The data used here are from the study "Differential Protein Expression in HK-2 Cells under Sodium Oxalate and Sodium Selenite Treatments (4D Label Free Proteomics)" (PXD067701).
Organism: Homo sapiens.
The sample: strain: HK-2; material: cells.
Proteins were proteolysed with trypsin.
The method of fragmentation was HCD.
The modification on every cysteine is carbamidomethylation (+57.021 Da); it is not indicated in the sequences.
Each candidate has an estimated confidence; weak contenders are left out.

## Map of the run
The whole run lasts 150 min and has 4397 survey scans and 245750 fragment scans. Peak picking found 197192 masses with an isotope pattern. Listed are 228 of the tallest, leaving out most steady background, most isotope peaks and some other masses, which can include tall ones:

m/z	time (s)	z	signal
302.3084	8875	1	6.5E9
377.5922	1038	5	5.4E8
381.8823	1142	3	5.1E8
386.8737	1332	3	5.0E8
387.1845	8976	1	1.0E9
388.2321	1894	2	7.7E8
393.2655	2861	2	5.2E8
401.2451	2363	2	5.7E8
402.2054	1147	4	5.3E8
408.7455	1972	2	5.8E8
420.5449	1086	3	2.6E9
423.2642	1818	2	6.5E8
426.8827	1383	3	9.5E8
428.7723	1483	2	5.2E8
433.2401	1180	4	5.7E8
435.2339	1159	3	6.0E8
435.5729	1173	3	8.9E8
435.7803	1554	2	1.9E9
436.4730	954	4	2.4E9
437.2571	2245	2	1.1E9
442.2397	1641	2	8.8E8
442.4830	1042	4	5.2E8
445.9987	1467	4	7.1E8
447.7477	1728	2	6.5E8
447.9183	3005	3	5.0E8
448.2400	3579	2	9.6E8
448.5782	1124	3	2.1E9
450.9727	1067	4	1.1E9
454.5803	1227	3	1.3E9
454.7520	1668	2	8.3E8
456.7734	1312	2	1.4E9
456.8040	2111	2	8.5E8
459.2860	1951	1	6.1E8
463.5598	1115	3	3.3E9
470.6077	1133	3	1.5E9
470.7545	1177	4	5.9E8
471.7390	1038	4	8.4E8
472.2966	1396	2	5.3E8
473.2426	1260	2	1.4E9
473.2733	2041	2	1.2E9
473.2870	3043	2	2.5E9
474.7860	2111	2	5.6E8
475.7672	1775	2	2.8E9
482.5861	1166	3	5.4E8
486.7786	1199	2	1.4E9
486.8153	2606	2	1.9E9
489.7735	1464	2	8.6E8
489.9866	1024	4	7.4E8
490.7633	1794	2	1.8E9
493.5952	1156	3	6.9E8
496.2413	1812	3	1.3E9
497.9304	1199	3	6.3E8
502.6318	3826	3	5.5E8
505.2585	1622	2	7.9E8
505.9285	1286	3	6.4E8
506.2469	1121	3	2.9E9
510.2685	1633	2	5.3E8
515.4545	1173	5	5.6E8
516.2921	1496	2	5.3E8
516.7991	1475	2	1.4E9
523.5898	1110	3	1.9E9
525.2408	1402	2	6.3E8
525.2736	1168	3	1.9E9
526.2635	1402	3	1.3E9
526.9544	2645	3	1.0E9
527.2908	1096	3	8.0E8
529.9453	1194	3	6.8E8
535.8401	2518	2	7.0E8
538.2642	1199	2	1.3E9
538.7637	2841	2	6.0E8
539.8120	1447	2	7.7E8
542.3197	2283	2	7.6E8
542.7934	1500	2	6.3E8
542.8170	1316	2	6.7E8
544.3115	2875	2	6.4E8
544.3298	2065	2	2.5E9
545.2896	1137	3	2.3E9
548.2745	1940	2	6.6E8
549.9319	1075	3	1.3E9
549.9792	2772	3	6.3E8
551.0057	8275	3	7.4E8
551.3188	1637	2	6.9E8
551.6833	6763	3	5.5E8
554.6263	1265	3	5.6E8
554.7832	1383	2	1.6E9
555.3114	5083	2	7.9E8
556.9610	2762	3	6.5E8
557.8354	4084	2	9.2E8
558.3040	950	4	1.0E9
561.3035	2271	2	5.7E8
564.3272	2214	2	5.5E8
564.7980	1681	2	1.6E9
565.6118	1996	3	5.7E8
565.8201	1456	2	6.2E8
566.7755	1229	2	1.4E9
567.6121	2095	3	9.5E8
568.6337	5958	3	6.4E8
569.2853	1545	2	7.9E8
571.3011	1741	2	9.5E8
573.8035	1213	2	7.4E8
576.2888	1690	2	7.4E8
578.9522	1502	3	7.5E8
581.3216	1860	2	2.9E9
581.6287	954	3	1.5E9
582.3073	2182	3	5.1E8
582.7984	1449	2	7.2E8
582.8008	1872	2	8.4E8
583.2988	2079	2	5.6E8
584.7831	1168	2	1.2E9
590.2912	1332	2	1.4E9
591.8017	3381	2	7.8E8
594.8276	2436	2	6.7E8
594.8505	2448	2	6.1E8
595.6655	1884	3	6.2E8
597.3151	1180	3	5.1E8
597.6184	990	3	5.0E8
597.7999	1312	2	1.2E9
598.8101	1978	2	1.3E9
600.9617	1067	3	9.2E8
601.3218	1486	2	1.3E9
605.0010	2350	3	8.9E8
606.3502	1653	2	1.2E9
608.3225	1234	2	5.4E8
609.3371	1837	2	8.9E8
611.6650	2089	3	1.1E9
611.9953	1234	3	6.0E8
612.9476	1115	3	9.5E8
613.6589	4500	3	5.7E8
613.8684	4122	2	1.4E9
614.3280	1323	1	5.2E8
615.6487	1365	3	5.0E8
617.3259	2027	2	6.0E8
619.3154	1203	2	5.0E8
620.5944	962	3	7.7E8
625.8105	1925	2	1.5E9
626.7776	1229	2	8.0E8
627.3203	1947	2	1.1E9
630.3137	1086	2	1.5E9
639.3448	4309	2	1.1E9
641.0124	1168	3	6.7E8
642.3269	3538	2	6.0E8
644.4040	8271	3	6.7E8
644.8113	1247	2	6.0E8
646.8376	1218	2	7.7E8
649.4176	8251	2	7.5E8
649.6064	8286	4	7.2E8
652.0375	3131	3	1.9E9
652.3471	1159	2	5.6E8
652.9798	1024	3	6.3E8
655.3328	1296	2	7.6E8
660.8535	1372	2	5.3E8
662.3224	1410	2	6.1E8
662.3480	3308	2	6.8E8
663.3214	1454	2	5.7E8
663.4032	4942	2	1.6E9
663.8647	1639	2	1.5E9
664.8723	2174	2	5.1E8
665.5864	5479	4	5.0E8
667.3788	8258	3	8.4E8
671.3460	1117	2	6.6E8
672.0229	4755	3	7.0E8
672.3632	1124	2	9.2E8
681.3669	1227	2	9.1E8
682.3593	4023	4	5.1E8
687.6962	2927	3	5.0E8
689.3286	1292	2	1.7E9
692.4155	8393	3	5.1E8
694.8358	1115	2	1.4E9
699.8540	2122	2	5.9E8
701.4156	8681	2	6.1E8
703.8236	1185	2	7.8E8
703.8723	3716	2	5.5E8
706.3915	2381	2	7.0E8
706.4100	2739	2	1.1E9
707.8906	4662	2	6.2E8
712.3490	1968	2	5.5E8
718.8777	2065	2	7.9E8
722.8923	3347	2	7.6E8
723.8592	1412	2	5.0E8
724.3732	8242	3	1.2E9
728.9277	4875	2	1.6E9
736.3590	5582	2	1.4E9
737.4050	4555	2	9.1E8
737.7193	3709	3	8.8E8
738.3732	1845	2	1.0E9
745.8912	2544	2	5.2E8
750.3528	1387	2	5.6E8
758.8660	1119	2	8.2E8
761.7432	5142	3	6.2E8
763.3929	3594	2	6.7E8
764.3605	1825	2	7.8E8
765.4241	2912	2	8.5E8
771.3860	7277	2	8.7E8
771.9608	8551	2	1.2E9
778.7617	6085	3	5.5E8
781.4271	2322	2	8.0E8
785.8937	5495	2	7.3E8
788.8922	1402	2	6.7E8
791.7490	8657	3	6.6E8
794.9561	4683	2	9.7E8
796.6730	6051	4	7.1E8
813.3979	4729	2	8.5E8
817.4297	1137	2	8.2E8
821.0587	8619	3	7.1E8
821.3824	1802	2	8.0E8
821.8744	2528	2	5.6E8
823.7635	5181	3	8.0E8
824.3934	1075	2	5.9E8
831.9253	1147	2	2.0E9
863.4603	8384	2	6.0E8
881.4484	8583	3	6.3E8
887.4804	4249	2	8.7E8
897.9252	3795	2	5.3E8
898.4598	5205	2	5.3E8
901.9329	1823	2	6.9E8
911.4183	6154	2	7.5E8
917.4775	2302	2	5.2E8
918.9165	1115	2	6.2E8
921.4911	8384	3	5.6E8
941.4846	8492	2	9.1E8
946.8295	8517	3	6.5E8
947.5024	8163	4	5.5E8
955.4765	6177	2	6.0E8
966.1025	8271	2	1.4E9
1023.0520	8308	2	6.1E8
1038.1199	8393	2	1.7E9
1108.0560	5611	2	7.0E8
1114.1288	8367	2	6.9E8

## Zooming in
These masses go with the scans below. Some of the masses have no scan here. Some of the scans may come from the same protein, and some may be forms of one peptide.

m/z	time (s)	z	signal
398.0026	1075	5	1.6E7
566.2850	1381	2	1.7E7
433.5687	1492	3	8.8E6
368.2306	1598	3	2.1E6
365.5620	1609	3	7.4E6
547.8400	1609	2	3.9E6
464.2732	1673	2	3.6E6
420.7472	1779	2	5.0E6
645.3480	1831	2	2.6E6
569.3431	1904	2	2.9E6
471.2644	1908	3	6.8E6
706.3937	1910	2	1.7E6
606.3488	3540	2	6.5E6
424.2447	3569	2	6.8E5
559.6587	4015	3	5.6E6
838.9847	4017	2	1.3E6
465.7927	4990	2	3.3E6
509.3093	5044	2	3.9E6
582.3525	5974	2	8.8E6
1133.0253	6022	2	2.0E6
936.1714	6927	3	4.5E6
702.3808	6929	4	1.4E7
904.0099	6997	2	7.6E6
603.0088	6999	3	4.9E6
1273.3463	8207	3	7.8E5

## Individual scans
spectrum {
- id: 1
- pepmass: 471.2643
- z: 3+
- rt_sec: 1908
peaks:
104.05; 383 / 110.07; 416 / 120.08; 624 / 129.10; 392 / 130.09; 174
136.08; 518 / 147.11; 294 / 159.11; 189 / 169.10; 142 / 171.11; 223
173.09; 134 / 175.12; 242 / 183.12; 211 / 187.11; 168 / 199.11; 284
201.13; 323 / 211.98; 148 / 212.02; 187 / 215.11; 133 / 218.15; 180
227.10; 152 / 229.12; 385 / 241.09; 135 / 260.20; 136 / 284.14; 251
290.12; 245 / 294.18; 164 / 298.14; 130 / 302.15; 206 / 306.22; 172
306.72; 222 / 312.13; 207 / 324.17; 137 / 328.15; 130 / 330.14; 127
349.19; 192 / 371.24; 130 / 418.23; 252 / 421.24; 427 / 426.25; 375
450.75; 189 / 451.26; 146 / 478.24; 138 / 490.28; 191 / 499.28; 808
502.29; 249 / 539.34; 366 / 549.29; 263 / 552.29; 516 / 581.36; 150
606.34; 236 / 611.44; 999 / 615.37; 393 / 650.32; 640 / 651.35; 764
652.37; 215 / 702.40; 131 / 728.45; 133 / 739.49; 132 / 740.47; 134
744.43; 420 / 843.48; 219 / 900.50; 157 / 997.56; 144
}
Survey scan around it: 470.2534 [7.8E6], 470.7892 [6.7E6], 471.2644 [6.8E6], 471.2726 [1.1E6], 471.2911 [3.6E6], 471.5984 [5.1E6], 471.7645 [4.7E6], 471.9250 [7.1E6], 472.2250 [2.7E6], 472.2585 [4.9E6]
Suggested sequence: LDSVPPTAISHFK [0.99]
Explained peaks: {"147.11": "y1", "294.18": "y2", "702.40": "y6", "900.50": "y8", "450.75": "y8++", "997.56": "y9", "499.28": "y9++", "229.12": "b2", "129.10": "y1-H2O", "130.09": "y1-NH3", "490.28": "y9-H2O++", "298.14": "b3-H2O", "201.13": "a2", "110.07": "Imm-H", "120.08": "Imm-F"}

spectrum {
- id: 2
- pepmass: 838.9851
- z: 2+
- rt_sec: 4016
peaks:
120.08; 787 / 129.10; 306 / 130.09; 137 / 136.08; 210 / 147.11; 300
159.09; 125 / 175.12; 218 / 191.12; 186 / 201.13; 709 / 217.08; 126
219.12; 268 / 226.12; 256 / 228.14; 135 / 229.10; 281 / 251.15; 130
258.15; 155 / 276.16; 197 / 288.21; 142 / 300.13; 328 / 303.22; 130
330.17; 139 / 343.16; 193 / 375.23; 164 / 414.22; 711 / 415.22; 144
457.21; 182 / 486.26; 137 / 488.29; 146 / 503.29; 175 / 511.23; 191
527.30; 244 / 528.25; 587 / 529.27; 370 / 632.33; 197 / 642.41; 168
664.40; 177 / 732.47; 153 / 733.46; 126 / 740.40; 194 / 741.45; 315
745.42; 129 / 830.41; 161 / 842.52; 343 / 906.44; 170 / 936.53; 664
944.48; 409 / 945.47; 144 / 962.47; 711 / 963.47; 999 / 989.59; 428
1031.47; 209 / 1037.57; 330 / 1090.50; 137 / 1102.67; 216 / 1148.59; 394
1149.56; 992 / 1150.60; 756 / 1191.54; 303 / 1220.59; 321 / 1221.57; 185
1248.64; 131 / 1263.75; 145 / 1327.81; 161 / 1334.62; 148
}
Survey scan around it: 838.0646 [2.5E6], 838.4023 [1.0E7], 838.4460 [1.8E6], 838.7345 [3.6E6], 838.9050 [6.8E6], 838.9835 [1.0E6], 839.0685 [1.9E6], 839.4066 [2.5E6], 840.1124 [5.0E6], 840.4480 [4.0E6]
Suggested sequence: LYHILTPVPPEELR [0.99]
Explained peaks: {"175.12": "y1", "288.21": "y2", "740.40": "y6", "936.53": "y8", "1037.57": "y9", "1263.75": "y11", "414.22": "b3", "527.30": "b4", "741.45": "b6", "529.27": "y4-NH3", "136.08": "Imm-Y"}

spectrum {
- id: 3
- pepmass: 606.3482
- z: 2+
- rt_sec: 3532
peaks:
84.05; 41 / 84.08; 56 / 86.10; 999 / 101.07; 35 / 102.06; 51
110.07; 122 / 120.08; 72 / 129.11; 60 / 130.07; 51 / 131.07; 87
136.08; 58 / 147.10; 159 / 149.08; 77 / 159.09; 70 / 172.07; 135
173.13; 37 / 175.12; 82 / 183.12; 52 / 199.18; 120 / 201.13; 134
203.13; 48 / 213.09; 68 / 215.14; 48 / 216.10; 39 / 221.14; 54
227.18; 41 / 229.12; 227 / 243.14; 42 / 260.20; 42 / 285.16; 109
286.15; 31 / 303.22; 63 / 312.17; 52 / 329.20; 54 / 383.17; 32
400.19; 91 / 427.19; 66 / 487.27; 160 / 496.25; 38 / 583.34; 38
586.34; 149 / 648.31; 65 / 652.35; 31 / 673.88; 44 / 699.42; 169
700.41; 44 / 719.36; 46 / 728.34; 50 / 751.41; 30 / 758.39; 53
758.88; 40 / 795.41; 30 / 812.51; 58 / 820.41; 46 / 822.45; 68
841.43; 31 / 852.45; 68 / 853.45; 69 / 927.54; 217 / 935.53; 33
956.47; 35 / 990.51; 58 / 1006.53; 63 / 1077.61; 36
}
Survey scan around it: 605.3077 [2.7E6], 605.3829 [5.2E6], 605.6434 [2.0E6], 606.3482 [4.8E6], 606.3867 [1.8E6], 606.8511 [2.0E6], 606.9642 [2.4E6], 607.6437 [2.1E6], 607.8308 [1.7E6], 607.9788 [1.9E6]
Suggested sequence: NGIDILVGTPGR [0.99]
Explained peaks: {"175.12": "y1", "329.20": "y3", "487.27": "y5", "586.34": "y6", "699.42": "y7", "812.51": "y8", "927.54": "y9", "172.07": "b2", "285.16": "b3", "400.19": "b4", "312.17": "y3-NH3", "383.17": "b4-NH3", "496.25": "b5-NH3", "199.18": "internal IL-CO", "201.13": "internal ID-CO", "227.18": "internal IL", "229.12": "internal ID", "286.15": "internal GID", "86.10": "Imm-L/I"}

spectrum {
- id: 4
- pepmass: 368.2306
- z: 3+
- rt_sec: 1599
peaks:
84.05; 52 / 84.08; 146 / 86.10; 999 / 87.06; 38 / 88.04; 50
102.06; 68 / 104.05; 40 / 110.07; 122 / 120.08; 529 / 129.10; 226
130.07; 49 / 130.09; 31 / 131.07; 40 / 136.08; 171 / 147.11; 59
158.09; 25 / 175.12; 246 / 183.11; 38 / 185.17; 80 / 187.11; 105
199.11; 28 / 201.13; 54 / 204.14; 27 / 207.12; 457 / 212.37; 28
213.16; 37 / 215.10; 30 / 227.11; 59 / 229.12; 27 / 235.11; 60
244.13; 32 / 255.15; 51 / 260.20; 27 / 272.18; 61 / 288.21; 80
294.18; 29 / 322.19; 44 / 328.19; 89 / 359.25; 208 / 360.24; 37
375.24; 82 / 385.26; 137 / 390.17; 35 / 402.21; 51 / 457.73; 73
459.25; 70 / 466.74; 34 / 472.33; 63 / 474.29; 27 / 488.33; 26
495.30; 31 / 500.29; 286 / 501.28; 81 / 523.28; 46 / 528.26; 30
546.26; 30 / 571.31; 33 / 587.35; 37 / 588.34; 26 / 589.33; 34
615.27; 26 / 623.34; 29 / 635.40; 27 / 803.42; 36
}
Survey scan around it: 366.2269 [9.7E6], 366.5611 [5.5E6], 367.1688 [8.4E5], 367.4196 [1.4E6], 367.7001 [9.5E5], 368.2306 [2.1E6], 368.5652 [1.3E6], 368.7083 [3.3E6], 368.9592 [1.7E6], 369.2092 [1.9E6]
Suggested sequence: IKPEYLALR [0.90]
Explained peaks: {"175.12": "y1", "288.21": "y2", "359.25": "y3", "472.33": "y4", "635.40": "y5", "495.30": "y8++", "158.09": "y1-NH3", "390.17": "internal PEY", "84.05": "Imm-E-H2O", "84.08": "Imm-K-NH3", "86.10": "Imm-L/I", "102.06": "Imm-E", "136.08": "Imm-Y"}

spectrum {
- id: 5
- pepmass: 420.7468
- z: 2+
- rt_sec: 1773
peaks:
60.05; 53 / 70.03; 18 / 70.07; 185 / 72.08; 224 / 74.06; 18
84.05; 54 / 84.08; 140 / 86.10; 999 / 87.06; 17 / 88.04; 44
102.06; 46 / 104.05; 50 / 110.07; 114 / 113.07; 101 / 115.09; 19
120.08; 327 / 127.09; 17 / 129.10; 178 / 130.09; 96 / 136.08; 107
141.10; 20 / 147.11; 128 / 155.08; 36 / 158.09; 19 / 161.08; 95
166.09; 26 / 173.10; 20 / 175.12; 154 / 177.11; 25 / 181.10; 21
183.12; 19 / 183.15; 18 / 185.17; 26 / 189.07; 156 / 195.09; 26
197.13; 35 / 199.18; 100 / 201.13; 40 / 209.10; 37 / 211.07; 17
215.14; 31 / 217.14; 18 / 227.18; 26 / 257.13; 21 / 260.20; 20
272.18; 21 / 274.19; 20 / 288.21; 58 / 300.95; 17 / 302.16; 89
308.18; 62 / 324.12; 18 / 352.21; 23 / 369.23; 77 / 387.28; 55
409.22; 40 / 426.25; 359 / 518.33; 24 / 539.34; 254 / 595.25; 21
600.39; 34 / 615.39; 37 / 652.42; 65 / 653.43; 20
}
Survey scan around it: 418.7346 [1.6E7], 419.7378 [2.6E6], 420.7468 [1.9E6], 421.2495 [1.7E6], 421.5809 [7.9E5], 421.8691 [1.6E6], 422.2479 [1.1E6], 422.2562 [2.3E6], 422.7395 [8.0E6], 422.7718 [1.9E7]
Suggested sequence: GMIIGPPR [0.99]
Explained peaks: {"175.12": "y1", "272.18": "y2", "369.23": "y3", "426.25": "y4", "539.34": "y5", "652.42": "y6", "189.07": "b2", "302.16": "b3", "158.09": "y1-NH3", "352.21": "y3-NH3", "161.08": "a2", "127.09": "internal GP-CO", "155.08": "internal GP", "70.07": "Imm-P", "86.10": "Imm-L/I", "104.05": "Imm-M"}

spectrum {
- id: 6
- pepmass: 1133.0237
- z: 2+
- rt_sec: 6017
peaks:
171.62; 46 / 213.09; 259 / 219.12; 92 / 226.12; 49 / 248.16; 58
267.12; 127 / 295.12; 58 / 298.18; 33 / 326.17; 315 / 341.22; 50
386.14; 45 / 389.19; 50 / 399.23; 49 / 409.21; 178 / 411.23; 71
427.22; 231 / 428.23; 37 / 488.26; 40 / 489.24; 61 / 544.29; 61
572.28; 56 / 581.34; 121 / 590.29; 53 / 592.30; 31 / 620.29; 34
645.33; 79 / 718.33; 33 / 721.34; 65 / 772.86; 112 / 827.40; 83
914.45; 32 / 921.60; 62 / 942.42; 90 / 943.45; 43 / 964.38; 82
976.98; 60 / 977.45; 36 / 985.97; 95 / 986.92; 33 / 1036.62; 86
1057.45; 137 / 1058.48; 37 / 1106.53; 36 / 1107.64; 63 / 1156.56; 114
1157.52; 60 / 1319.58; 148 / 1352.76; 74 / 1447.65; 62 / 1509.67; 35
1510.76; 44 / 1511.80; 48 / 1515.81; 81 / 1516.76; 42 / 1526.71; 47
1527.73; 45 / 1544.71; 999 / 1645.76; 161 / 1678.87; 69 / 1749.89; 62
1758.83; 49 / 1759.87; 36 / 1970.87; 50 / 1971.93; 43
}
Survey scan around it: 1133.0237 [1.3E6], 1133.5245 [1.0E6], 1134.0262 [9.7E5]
Suggested sequence: YMPDLTPQYVDDMDGLYTK [0.99]
Explained peaks: {"248.16": "y2", "411.23": "y3", "581.34": "y5", "827.40": "y7", "942.42": "y8", "1057.45": "y9", "1319.58": "y11", "1447.65": "y12", "1544.71": "y13", "772.86": "y13++", "1645.76": "y14", "1758.83": "y15", "1970.87": "y17", "985.97": "y17++", "295.12": "b2", "620.29": "b5", "721.34": "b6", "1526.71": "y13-H2O", "976.98": "y17-H2O++", "977.45": "y17-NH3++", "267.12": "a2", "326.17": "internal PDL", "427.22": "internal PDLT"}

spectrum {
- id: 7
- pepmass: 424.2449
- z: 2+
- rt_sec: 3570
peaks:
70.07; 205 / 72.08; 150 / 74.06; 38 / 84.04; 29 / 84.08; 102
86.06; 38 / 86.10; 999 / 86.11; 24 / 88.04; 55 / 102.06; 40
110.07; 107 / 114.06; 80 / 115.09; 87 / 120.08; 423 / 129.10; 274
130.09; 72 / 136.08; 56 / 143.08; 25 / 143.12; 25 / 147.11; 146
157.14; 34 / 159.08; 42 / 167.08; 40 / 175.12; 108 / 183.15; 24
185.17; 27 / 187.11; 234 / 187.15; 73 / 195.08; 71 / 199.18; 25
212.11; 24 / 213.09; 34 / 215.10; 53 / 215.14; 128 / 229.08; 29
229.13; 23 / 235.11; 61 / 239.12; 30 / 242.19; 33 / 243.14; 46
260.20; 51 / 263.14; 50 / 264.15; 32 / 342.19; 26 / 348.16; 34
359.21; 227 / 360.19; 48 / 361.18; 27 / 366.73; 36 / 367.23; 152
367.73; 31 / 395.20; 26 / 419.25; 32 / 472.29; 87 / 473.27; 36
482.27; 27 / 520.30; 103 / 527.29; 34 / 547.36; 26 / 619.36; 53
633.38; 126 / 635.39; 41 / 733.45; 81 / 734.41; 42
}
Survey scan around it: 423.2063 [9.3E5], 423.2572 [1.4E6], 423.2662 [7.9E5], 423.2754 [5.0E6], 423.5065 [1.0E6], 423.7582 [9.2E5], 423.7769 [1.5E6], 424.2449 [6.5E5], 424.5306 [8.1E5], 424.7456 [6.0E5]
Suggested sequence: DVLTMLR [0.65]; or anything else [0.35]
Explained peaks: {"175.12": "y1", "419.25": "y3", "520.30": "y4", "633.38": "y5", "366.73": "y6++", "215.10": "b2", "88.04": "a1", "187.11": "a2", "72.08": "Imm-V", "74.06": "Imm-T", "86.10": "Imm-L/I"}

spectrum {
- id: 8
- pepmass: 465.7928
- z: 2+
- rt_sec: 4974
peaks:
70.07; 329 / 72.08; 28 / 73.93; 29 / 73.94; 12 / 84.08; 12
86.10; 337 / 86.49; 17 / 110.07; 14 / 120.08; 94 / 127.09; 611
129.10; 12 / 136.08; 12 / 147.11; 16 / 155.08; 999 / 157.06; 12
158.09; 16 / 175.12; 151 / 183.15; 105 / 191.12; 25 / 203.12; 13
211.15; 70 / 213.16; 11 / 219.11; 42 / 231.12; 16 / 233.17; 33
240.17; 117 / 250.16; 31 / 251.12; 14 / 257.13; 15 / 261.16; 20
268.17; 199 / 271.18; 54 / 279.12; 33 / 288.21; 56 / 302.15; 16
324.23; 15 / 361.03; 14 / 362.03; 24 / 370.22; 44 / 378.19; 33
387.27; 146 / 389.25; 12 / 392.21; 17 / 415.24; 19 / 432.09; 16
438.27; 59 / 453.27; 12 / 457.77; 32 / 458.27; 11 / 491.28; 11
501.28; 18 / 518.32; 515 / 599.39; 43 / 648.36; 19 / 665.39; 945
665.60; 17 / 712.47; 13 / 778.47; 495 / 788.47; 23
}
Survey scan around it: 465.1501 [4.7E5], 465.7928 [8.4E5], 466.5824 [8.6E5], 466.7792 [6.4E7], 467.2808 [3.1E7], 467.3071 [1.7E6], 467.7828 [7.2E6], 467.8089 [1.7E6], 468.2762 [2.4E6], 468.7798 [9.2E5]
Suggested sequence: FAIPLIEK [0.35]; or anything else [0.65]
Explained peaks: {"147.11": "y1", "389.25": "y3", "599.39": "y5", "712.47": "y6", "219.11": "b2", "129.10": "y1-H2O", "191.12": "a2", "70.07": "Imm-P", "84.08": "Imm-K-NH3", "86.10": "Imm-L/I", "120.08": "Imm-F"}

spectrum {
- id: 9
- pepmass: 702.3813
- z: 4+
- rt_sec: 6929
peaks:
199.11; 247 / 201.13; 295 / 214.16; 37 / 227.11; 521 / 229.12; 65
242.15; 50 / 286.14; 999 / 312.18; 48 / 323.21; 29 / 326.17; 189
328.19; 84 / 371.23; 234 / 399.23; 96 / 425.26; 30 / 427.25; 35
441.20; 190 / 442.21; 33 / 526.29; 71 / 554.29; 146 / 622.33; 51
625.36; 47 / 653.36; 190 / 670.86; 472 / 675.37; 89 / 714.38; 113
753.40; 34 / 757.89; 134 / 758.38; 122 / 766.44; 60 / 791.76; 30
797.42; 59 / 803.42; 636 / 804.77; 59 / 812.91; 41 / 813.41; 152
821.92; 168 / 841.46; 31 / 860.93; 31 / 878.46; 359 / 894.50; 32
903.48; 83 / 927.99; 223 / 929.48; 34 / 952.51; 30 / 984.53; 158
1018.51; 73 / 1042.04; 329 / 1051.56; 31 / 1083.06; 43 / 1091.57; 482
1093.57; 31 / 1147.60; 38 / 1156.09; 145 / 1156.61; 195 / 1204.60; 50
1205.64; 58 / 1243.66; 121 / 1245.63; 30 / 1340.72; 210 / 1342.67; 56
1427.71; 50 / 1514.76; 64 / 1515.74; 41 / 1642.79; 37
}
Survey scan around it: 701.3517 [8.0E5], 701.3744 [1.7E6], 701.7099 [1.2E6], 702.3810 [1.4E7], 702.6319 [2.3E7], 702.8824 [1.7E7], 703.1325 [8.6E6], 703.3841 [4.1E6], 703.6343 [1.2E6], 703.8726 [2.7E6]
Suggested sequence: GLDIPEVDLVIQSSPPKDVESYIHR [0.99]
Explained peaks: {"312.18": "y2", "425.26": "y3", "675.37": "y5", "903.48": "y7", "1018.51": "y8", "1243.66": "y10", "622.33": "y10++", "1340.72": "y11", "670.86": "y11++", "1427.71": "y12", "714.38": "y12++", "1514.76": "y13", "757.89": "y13++", "1642.79": "y14", "821.92": "y14++", "878.46": "y15++", "927.99": "y16++", "984.53": "y17++", "1042.04": "y18++", "1091.57": "y19++", "1156.09": "y20++", "803.42": "y21+++", "286.14": "b3", "399.23": "b4", "952.51": "b9", "1051.56": "b10", "812.91": "y14-H2O++", "813.41": "y14-NH3++", "1083.06": "y19-NH3++", "1147.60": "y20-NH3++", "371.23": "a4", "199.11": "internal PE-CO", "201.13": "internal LD-CO", "214.16": "internal IQ-CO", "227.11": "internal PE", "229.12": "internal LD", "242.15": "internal IQ", "323.21": "internal PPK", "326.17": "internal DIP", "328.19": "internal VDL", "554.29": "internal PEVDL", "653.36": "internal PEVDLV"}

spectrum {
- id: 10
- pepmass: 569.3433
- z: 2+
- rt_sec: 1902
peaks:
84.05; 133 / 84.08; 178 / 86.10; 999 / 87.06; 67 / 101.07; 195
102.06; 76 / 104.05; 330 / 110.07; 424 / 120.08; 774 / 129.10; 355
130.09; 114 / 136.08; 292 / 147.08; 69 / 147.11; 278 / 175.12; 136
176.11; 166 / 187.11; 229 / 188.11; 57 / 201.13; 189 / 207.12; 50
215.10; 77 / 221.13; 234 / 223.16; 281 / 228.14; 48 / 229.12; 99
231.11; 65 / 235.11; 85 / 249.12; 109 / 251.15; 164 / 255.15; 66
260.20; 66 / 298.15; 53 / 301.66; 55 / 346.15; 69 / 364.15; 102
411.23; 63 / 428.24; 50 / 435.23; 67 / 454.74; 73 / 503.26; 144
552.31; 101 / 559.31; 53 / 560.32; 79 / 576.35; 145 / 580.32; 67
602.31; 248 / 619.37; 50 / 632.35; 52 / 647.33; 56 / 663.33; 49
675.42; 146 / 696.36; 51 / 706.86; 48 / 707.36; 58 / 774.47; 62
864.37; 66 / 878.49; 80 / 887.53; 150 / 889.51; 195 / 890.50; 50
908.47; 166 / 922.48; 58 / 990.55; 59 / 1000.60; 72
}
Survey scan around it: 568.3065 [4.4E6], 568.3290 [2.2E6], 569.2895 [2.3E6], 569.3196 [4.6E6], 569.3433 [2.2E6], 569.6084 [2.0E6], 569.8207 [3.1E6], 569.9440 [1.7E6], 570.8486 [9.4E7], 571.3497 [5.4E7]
Suggested sequence: HIETVINALK [0.75]; or anything else [0.25]
Explained peaks: {"147.11": "y1", "260.20": "y2", "887.53": "y8", "251.15": "b2", "580.32": "b5", "878.49": "b8", "129.10": "y1-H2O", "130.09": "y1-NH3", "223.16": "a2", "84.05": "Imm-E-H2O", "84.08": "Imm-K-NH3", "86.10": "Imm-L/I", "87.06": "Imm-N", "102.06": "Imm-E", "110.07": "Imm-H"}

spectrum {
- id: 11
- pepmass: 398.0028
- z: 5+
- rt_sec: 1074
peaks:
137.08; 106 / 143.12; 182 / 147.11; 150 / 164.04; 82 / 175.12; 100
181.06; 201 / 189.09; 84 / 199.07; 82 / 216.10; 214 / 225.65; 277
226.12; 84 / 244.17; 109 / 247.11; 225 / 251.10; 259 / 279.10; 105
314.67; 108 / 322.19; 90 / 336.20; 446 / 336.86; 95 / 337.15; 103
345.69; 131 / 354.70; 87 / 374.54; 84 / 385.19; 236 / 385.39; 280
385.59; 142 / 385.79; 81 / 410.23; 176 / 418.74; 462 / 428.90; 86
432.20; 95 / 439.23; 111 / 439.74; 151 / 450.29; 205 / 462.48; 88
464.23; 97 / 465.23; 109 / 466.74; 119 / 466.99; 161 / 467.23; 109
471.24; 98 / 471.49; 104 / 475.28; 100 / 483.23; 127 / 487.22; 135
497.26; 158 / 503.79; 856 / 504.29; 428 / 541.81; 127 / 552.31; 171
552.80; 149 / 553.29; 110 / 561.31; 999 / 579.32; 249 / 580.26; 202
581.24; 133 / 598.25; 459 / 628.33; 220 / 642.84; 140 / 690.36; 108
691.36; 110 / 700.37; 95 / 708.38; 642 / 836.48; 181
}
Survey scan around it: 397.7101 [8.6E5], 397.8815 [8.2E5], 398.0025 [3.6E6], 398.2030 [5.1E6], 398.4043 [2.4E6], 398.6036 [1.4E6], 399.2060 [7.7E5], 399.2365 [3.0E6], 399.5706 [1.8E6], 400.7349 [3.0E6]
Suggested sequence: unknown

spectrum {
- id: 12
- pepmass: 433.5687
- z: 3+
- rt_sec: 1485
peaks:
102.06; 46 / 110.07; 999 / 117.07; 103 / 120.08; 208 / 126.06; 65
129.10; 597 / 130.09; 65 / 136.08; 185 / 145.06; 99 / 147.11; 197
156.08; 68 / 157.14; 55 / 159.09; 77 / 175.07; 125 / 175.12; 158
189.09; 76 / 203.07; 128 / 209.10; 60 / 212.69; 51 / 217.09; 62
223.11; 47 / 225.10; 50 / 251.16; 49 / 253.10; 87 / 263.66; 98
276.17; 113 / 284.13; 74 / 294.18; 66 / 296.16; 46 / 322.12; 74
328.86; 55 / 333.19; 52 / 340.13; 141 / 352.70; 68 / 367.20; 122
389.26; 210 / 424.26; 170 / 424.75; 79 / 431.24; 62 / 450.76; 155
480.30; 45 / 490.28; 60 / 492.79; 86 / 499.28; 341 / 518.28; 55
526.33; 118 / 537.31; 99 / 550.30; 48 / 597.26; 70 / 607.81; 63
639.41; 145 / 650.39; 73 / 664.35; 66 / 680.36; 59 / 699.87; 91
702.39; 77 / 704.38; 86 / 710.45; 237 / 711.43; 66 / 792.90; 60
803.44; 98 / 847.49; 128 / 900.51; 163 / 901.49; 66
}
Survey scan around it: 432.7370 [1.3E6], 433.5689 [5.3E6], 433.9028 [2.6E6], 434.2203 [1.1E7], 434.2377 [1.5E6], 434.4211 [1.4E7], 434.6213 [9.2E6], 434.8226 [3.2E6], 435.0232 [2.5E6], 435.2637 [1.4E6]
Compared with scan 1, the neutral mass is about 113.09 Da lighter. The peaks in common include scan 1's y1, y2, y8++ and y9++.
Suggested sequence: DSVPPTAISHFK [0.99]
Explained peaks: {"147.11": "y1", "294.18": "y2", "518.28": "y4", "450.76": "y8++", "499.28": "y9++", "333.19": "y9+++", "203.07": "b2", "129.10": "y1-H2O", "130.09": "y1-NH3", "284.13": "b3-H2O", "175.07": "a2", "367.20": "internal PPTA", "110.07": "Imm-H", "120.08": "Imm-F"}

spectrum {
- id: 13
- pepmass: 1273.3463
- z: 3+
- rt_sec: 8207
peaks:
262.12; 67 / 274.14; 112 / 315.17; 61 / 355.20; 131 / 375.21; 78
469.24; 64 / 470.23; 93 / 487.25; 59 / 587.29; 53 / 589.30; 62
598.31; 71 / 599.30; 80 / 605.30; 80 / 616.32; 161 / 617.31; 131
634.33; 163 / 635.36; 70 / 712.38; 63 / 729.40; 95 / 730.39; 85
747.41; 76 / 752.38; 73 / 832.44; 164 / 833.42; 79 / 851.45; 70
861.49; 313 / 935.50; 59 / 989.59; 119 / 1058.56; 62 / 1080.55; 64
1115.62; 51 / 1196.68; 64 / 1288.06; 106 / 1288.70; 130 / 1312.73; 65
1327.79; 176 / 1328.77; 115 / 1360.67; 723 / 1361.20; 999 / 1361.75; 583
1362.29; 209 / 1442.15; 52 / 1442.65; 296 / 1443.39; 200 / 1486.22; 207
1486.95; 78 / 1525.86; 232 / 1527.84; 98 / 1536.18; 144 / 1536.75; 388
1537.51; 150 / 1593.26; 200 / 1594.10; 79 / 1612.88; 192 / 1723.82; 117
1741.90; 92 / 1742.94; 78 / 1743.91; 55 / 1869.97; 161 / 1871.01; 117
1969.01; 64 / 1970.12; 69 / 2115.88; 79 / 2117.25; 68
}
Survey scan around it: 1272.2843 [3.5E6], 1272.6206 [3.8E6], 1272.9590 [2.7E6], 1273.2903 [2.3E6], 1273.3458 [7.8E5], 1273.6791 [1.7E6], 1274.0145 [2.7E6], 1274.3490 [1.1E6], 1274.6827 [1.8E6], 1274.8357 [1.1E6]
Suggested sequence: TATVNFITSYPGSSYIFVQESPTPQIKPEYLALR [0.90]
Explained peaks: {"861.49": "y7", "989.59": "y8", "1327.79": "y11", "1196.68": "y20++", "274.14": "b3", "487.25": "b5", "634.33": "b6", "747.41": "b7", "935.50": "b9", "355.20": "b4-H2O", "469.24": "b5-H2O", "470.23": "b5-NH3", "616.32": "b6-H2O", "617.31": "b6-NH3", "729.40": "b7-H2O", "730.39": "b7-NH3", "1080.55": "b10-H2O", "315.17": "internal TVN", "375.21": "internal NFI", "605.30": "internal PGSSYI"}

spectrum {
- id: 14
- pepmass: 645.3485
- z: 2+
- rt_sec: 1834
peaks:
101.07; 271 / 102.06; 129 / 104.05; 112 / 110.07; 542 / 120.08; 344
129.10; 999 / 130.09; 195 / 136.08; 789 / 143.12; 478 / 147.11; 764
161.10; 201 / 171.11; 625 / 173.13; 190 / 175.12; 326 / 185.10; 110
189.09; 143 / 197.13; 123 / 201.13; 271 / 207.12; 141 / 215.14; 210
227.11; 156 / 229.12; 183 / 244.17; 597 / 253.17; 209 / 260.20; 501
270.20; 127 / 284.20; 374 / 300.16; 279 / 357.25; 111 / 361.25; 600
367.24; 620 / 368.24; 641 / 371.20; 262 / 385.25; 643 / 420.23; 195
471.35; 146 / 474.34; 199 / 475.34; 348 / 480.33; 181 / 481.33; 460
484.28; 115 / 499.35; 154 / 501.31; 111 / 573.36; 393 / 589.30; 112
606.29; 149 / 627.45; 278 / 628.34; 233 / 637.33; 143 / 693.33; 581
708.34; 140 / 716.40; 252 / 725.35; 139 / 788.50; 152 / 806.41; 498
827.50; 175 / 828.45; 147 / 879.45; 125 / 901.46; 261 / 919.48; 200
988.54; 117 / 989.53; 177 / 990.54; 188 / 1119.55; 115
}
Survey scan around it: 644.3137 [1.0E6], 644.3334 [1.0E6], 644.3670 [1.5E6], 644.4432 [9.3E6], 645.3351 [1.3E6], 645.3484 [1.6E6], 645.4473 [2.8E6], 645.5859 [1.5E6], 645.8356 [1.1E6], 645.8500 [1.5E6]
Suggested sequence: AVEALLSADSASR [0.99]
Explained peaks: {"175.12": "y1", "420.23": "y4", "606.29": "y6", "693.33": "y7", "806.41": "y8", "919.48": "y9", "990.54": "y10", "1119.55": "y11", "171.11": "b2", "300.16": "b3", "371.20": "b4", "484.28": "b5", "901.46": "y9-H2O", "143.12": "a2", "385.25": "internal ALLS", "102.06": "Imm-E"}

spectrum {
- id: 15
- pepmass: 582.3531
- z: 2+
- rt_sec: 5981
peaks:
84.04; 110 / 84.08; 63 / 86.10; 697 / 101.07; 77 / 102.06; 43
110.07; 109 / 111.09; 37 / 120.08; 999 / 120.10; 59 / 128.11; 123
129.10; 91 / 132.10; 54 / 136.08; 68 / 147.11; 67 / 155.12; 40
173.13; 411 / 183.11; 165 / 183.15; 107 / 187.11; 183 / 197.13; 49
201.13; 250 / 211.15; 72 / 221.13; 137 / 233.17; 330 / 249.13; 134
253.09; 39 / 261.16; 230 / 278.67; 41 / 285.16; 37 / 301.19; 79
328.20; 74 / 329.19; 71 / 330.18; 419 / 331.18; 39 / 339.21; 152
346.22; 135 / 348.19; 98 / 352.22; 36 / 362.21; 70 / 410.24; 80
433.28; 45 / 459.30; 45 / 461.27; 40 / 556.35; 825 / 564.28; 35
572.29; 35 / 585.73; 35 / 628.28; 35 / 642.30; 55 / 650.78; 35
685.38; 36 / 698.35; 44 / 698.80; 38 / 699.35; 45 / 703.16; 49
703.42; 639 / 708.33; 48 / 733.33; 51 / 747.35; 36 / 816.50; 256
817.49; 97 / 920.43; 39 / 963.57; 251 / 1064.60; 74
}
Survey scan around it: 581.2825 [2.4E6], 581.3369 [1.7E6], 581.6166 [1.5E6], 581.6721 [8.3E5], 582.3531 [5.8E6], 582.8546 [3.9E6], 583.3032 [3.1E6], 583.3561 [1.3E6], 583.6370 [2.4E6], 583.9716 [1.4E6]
Suggested sequence: VTFLFPIQAK [0.99]
Explained peaks: {"147.11": "y1", "346.22": "y3", "459.30": "y4", "556.35": "y5", "278.67": "y5++", "703.42": "y6", "352.22": "y6++", "816.50": "y7", "963.57": "y8", "1064.60": "y9", "201.13": "b2", "348.19": "b3", "461.27": "b4", "129.10": "y1-H2O", "328.20": "y3-H2O", "329.19": "y3-NH3", "183.11": "b2-H2O", "330.18": "b3-H2O", "173.13": "a2", "433.28": "a4", "183.15": "internal PI-CO", "211.15": "internal PI", "221.13": "internal TF-CO", "233.17": "internal FL-CO", "249.13": "internal TF", "261.16": "internal FL", "339.21": "internal PIQ", "362.21": "internal TFL", "410.24": "internal PIQA", "84.04": "Imm-Q-NH3", "84.08": "Imm-K-NH3", "86.10": "Imm-L/I", "101.07": "Imm-Q", "120.08": "Imm-F"}

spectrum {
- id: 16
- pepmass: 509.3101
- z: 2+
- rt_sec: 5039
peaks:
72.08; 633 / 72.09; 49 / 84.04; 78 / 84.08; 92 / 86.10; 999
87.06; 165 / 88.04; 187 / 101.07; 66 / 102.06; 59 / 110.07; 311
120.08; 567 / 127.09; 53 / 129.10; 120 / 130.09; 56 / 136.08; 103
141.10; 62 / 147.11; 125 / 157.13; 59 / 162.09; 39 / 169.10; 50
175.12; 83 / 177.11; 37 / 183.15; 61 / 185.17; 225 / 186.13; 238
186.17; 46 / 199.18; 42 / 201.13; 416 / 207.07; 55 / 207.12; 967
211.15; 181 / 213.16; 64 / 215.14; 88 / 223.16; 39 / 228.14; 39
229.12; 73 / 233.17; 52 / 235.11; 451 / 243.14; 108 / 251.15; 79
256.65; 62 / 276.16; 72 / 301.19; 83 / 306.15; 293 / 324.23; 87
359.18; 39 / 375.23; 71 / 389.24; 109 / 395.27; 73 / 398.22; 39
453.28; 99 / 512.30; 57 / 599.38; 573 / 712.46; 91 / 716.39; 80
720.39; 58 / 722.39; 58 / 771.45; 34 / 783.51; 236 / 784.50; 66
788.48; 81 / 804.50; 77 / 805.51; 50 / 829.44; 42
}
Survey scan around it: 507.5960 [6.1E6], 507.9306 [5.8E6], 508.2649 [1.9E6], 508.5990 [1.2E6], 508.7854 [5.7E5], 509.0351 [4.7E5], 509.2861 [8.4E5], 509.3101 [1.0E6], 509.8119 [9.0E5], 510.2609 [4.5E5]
Suggested sequence: SFAIPLIEK [0.95]
Explained peaks: {"147.11": "y1", "276.16": "y2", "389.24": "y3", "599.38": "y5", "783.51": "y7", "235.11": "b2", "306.15": "b3", "129.10": "y1-H2O", "130.09": "y1-NH3", "207.12": "a2", "183.15": "internal IP-CO", "211.15": "internal IP", "215.14": "internal IE-CO", "243.14": "internal IE", "324.23": "internal IPL", "453.28": "internal PLIE", "84.04": "Imm-E-H2O", "84.08": "Imm-K-NH3", "86.10": "Imm-L/I", "102.06": "Imm-E", "120.08": "Imm-F"}

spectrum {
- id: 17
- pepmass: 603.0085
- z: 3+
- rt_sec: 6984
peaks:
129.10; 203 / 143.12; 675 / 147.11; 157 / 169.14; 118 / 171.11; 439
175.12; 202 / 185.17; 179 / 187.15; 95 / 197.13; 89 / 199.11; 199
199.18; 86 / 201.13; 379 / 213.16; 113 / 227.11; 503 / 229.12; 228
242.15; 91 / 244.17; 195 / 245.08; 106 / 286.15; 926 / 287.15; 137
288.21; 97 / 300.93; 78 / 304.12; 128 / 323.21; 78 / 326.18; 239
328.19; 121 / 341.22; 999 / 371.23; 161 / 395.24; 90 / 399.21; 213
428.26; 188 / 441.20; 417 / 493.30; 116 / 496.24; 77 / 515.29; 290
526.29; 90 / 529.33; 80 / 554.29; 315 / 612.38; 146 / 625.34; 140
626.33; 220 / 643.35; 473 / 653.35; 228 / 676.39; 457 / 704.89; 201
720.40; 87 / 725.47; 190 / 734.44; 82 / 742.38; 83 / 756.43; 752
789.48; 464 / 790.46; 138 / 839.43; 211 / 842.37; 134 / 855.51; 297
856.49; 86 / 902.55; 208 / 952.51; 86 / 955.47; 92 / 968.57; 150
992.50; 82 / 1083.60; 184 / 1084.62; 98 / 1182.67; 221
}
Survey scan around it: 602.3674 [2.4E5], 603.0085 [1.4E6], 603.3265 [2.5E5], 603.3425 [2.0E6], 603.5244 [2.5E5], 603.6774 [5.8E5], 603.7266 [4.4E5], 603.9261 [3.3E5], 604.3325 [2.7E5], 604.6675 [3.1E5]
Relative to scan 9, this peptide measures about 999.49 Da lighter. The peaks in common include that scan's b9. Moved by the same mass: scan 9's y10 to 244.17 (y2 here), y11 to 341.22 (y3 here).
Suggested sequence: GLDIPEVDLVIQSSPPK [0.99]
Explained peaks: {"147.11": "y1", "244.17": "y2", "341.22": "y3", "428.26": "y4", "515.29": "y5", "643.35": "y6", "756.43": "y7", "855.51": "y8", "968.57": "y9", "1083.60": "y10", "1182.67": "y11", "704.89": "y13++", "171.11": "b2", "839.43": "b8", "952.51": "b9", "129.10": "y1-H2O", "323.21": "y3-H2O", "625.34": "y6-H2O", "626.33": "y6-NH3", "143.12": "a2", "328.19": "internal VDL", "441.20": "internal PEVD", "554.29": "internal PEVDL"}

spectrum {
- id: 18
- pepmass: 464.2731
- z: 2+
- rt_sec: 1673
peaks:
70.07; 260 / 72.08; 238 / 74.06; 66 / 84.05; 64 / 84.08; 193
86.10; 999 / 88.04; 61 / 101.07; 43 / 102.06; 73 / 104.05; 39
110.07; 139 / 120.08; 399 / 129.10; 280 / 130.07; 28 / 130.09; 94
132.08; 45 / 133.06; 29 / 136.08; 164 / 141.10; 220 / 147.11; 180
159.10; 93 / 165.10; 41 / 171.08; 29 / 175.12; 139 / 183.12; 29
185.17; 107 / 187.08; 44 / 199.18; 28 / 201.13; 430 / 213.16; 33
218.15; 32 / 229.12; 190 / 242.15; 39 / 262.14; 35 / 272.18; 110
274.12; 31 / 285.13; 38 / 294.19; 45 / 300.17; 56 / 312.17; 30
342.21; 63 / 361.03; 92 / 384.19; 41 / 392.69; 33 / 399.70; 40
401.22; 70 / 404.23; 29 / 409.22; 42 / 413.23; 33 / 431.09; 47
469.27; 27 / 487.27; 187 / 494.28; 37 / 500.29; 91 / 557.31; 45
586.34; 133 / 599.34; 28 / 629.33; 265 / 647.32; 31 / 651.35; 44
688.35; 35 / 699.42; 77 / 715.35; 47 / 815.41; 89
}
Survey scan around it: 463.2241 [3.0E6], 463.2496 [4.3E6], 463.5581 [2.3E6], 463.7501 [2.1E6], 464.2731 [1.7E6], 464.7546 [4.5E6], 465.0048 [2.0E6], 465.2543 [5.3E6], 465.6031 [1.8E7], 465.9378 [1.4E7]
Compared with scan 3, this peptide measures about 284.15 Da lighter. Recurring here: scan 3's y1, y5, y6 and y7.
Suggested sequence: DILVGTPGR [0.65]; or anything else [0.35]
Explained peaks: {"175.12": "y1", "487.27": "y5", "586.34": "y6", "699.42": "y7", "229.12": "b2", "342.21": "b3", "599.34": "b6", "312.17": "y3-NH3", "88.04": "a1", "201.13": "a2", "70.07": "Imm-P", "72.08": "Imm-V", "74.06": "Imm-T", "86.10": "Imm-L/I"}

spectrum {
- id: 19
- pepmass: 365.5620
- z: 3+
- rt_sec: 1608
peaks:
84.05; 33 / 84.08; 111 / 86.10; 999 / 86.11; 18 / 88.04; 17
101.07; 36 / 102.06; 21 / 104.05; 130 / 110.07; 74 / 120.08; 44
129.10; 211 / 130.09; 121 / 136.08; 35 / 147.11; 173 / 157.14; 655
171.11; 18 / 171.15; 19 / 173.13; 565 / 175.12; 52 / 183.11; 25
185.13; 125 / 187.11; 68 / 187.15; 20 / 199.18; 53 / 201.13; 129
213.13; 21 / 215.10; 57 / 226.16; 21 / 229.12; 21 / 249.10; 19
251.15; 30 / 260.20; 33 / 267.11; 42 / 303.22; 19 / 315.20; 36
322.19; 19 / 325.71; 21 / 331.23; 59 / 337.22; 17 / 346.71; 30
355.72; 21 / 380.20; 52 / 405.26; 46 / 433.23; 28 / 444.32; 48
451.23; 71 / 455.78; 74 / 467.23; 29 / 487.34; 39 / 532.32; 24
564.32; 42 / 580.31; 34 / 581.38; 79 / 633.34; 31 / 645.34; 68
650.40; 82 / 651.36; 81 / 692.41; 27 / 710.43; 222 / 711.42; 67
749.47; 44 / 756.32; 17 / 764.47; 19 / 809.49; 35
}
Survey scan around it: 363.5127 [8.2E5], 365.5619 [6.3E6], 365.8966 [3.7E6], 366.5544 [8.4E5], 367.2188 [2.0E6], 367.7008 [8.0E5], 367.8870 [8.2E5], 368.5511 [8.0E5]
Suggested sequence: AITVEHLAIK [0.99]
Explained peaks: {"147.11": "y1", "260.20": "y2", "331.23": "y3", "444.32": "y4", "581.38": "y5", "710.43": "y6", "355.72": "y6++", "405.26": "y7++", "455.78": "y8++", "185.13": "b2", "129.10": "y1-H2O", "130.09": "y1-NH3", "346.71": "y6-H2O++", "633.34": "b6-H2O", "157.14": "a2", "173.13": "internal TV-CO", "183.11": "internal TV-H2O", "201.13": "internal TV", "229.12": "internal VE", "249.10": "internal EH-H2O", "251.15": "internal HL", "267.11": "internal EH", "380.20": "internal EHL", "467.23": "internal TVEH", "84.05": "Imm-E-H2O", "84.08": "Imm-K-NH3", "86.10": "Imm-L/I", "102.06": "Imm-E", "110.07": "Imm-H"}

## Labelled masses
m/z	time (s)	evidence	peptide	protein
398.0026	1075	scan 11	unknown	-
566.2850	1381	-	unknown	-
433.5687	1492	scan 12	DSVPPTAISHFK	DDX21
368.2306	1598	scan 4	IKPEYLALR	NOL9
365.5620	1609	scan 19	AITVEHLAIK	DDX21
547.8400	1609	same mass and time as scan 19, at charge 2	AITVEHLAIK	DDX21
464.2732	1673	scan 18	DILVGTPGR (uncertain)	DDX21 (or a close relative), if the peptide is right
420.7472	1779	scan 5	GMIIGPPR	UBE2V2 (or a close relative)
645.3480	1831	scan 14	AVEALLSADSASR	USP5
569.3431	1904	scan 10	HIETVINALK (uncertain)	AP2A2, if the peptide is right
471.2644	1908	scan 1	LDSVPPTAISHFK	DDX21
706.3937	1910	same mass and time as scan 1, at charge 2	LDSVPPTAISHFK	DDX21
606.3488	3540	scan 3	NGIDILVGTPGR	DDX21 (or a close relative)
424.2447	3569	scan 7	DVLTMLR (uncertain)	KIAA1217, if the peptide is right
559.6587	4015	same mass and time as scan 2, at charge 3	LYHILTPVPPEELR	NOL9
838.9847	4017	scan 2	LYHILTPVPPEELR	NOL9
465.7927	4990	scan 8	FAIPLIEK (only a guess)	DDX21, if the peptide is right
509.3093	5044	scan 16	SFAIPLIEK	DDX21
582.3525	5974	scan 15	VTFLFPIQAK	DDX21
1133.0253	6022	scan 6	YMPDLTPQYVDDMDGLYTK	NOL9
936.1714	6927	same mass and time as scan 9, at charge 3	GLDIPEVDLVIQSSPPKDVESYIHR	DDX21
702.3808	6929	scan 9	GLDIPEVDLVIQSSPPKDVESYIHR	DDX21
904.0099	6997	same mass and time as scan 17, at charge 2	GLDIPEVDLVIQSSPPK	DDX21
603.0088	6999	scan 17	GLDIPEVDLVIQSSPPK	DDX21
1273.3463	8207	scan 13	TATVNFITSYPGSSYIFVQESPTPQIKPEYLALR	NOL9

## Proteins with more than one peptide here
- Scans 1, 3, 9, 12, 15, 16, 17 and 19: 8 peptides of Nucleolar RNA helicase 2 (DDX21, Q9NR30). These scans cover residues 206-215, 239-247, 307-318, 408-417, 500-524 and 583-595 of its 783 residues. 1 of the peptides could also come from a close relative. Scans 8 and 18 may belong here too.
- Scans 2, 4, 6 and 13: 4 peptides of Polynucleotide 5'-hydroxyl-kinase NOL9 (NOL9, Q5SY16). These scans cover residues 229-262, 441-459 and 620-633 of its 702 residues.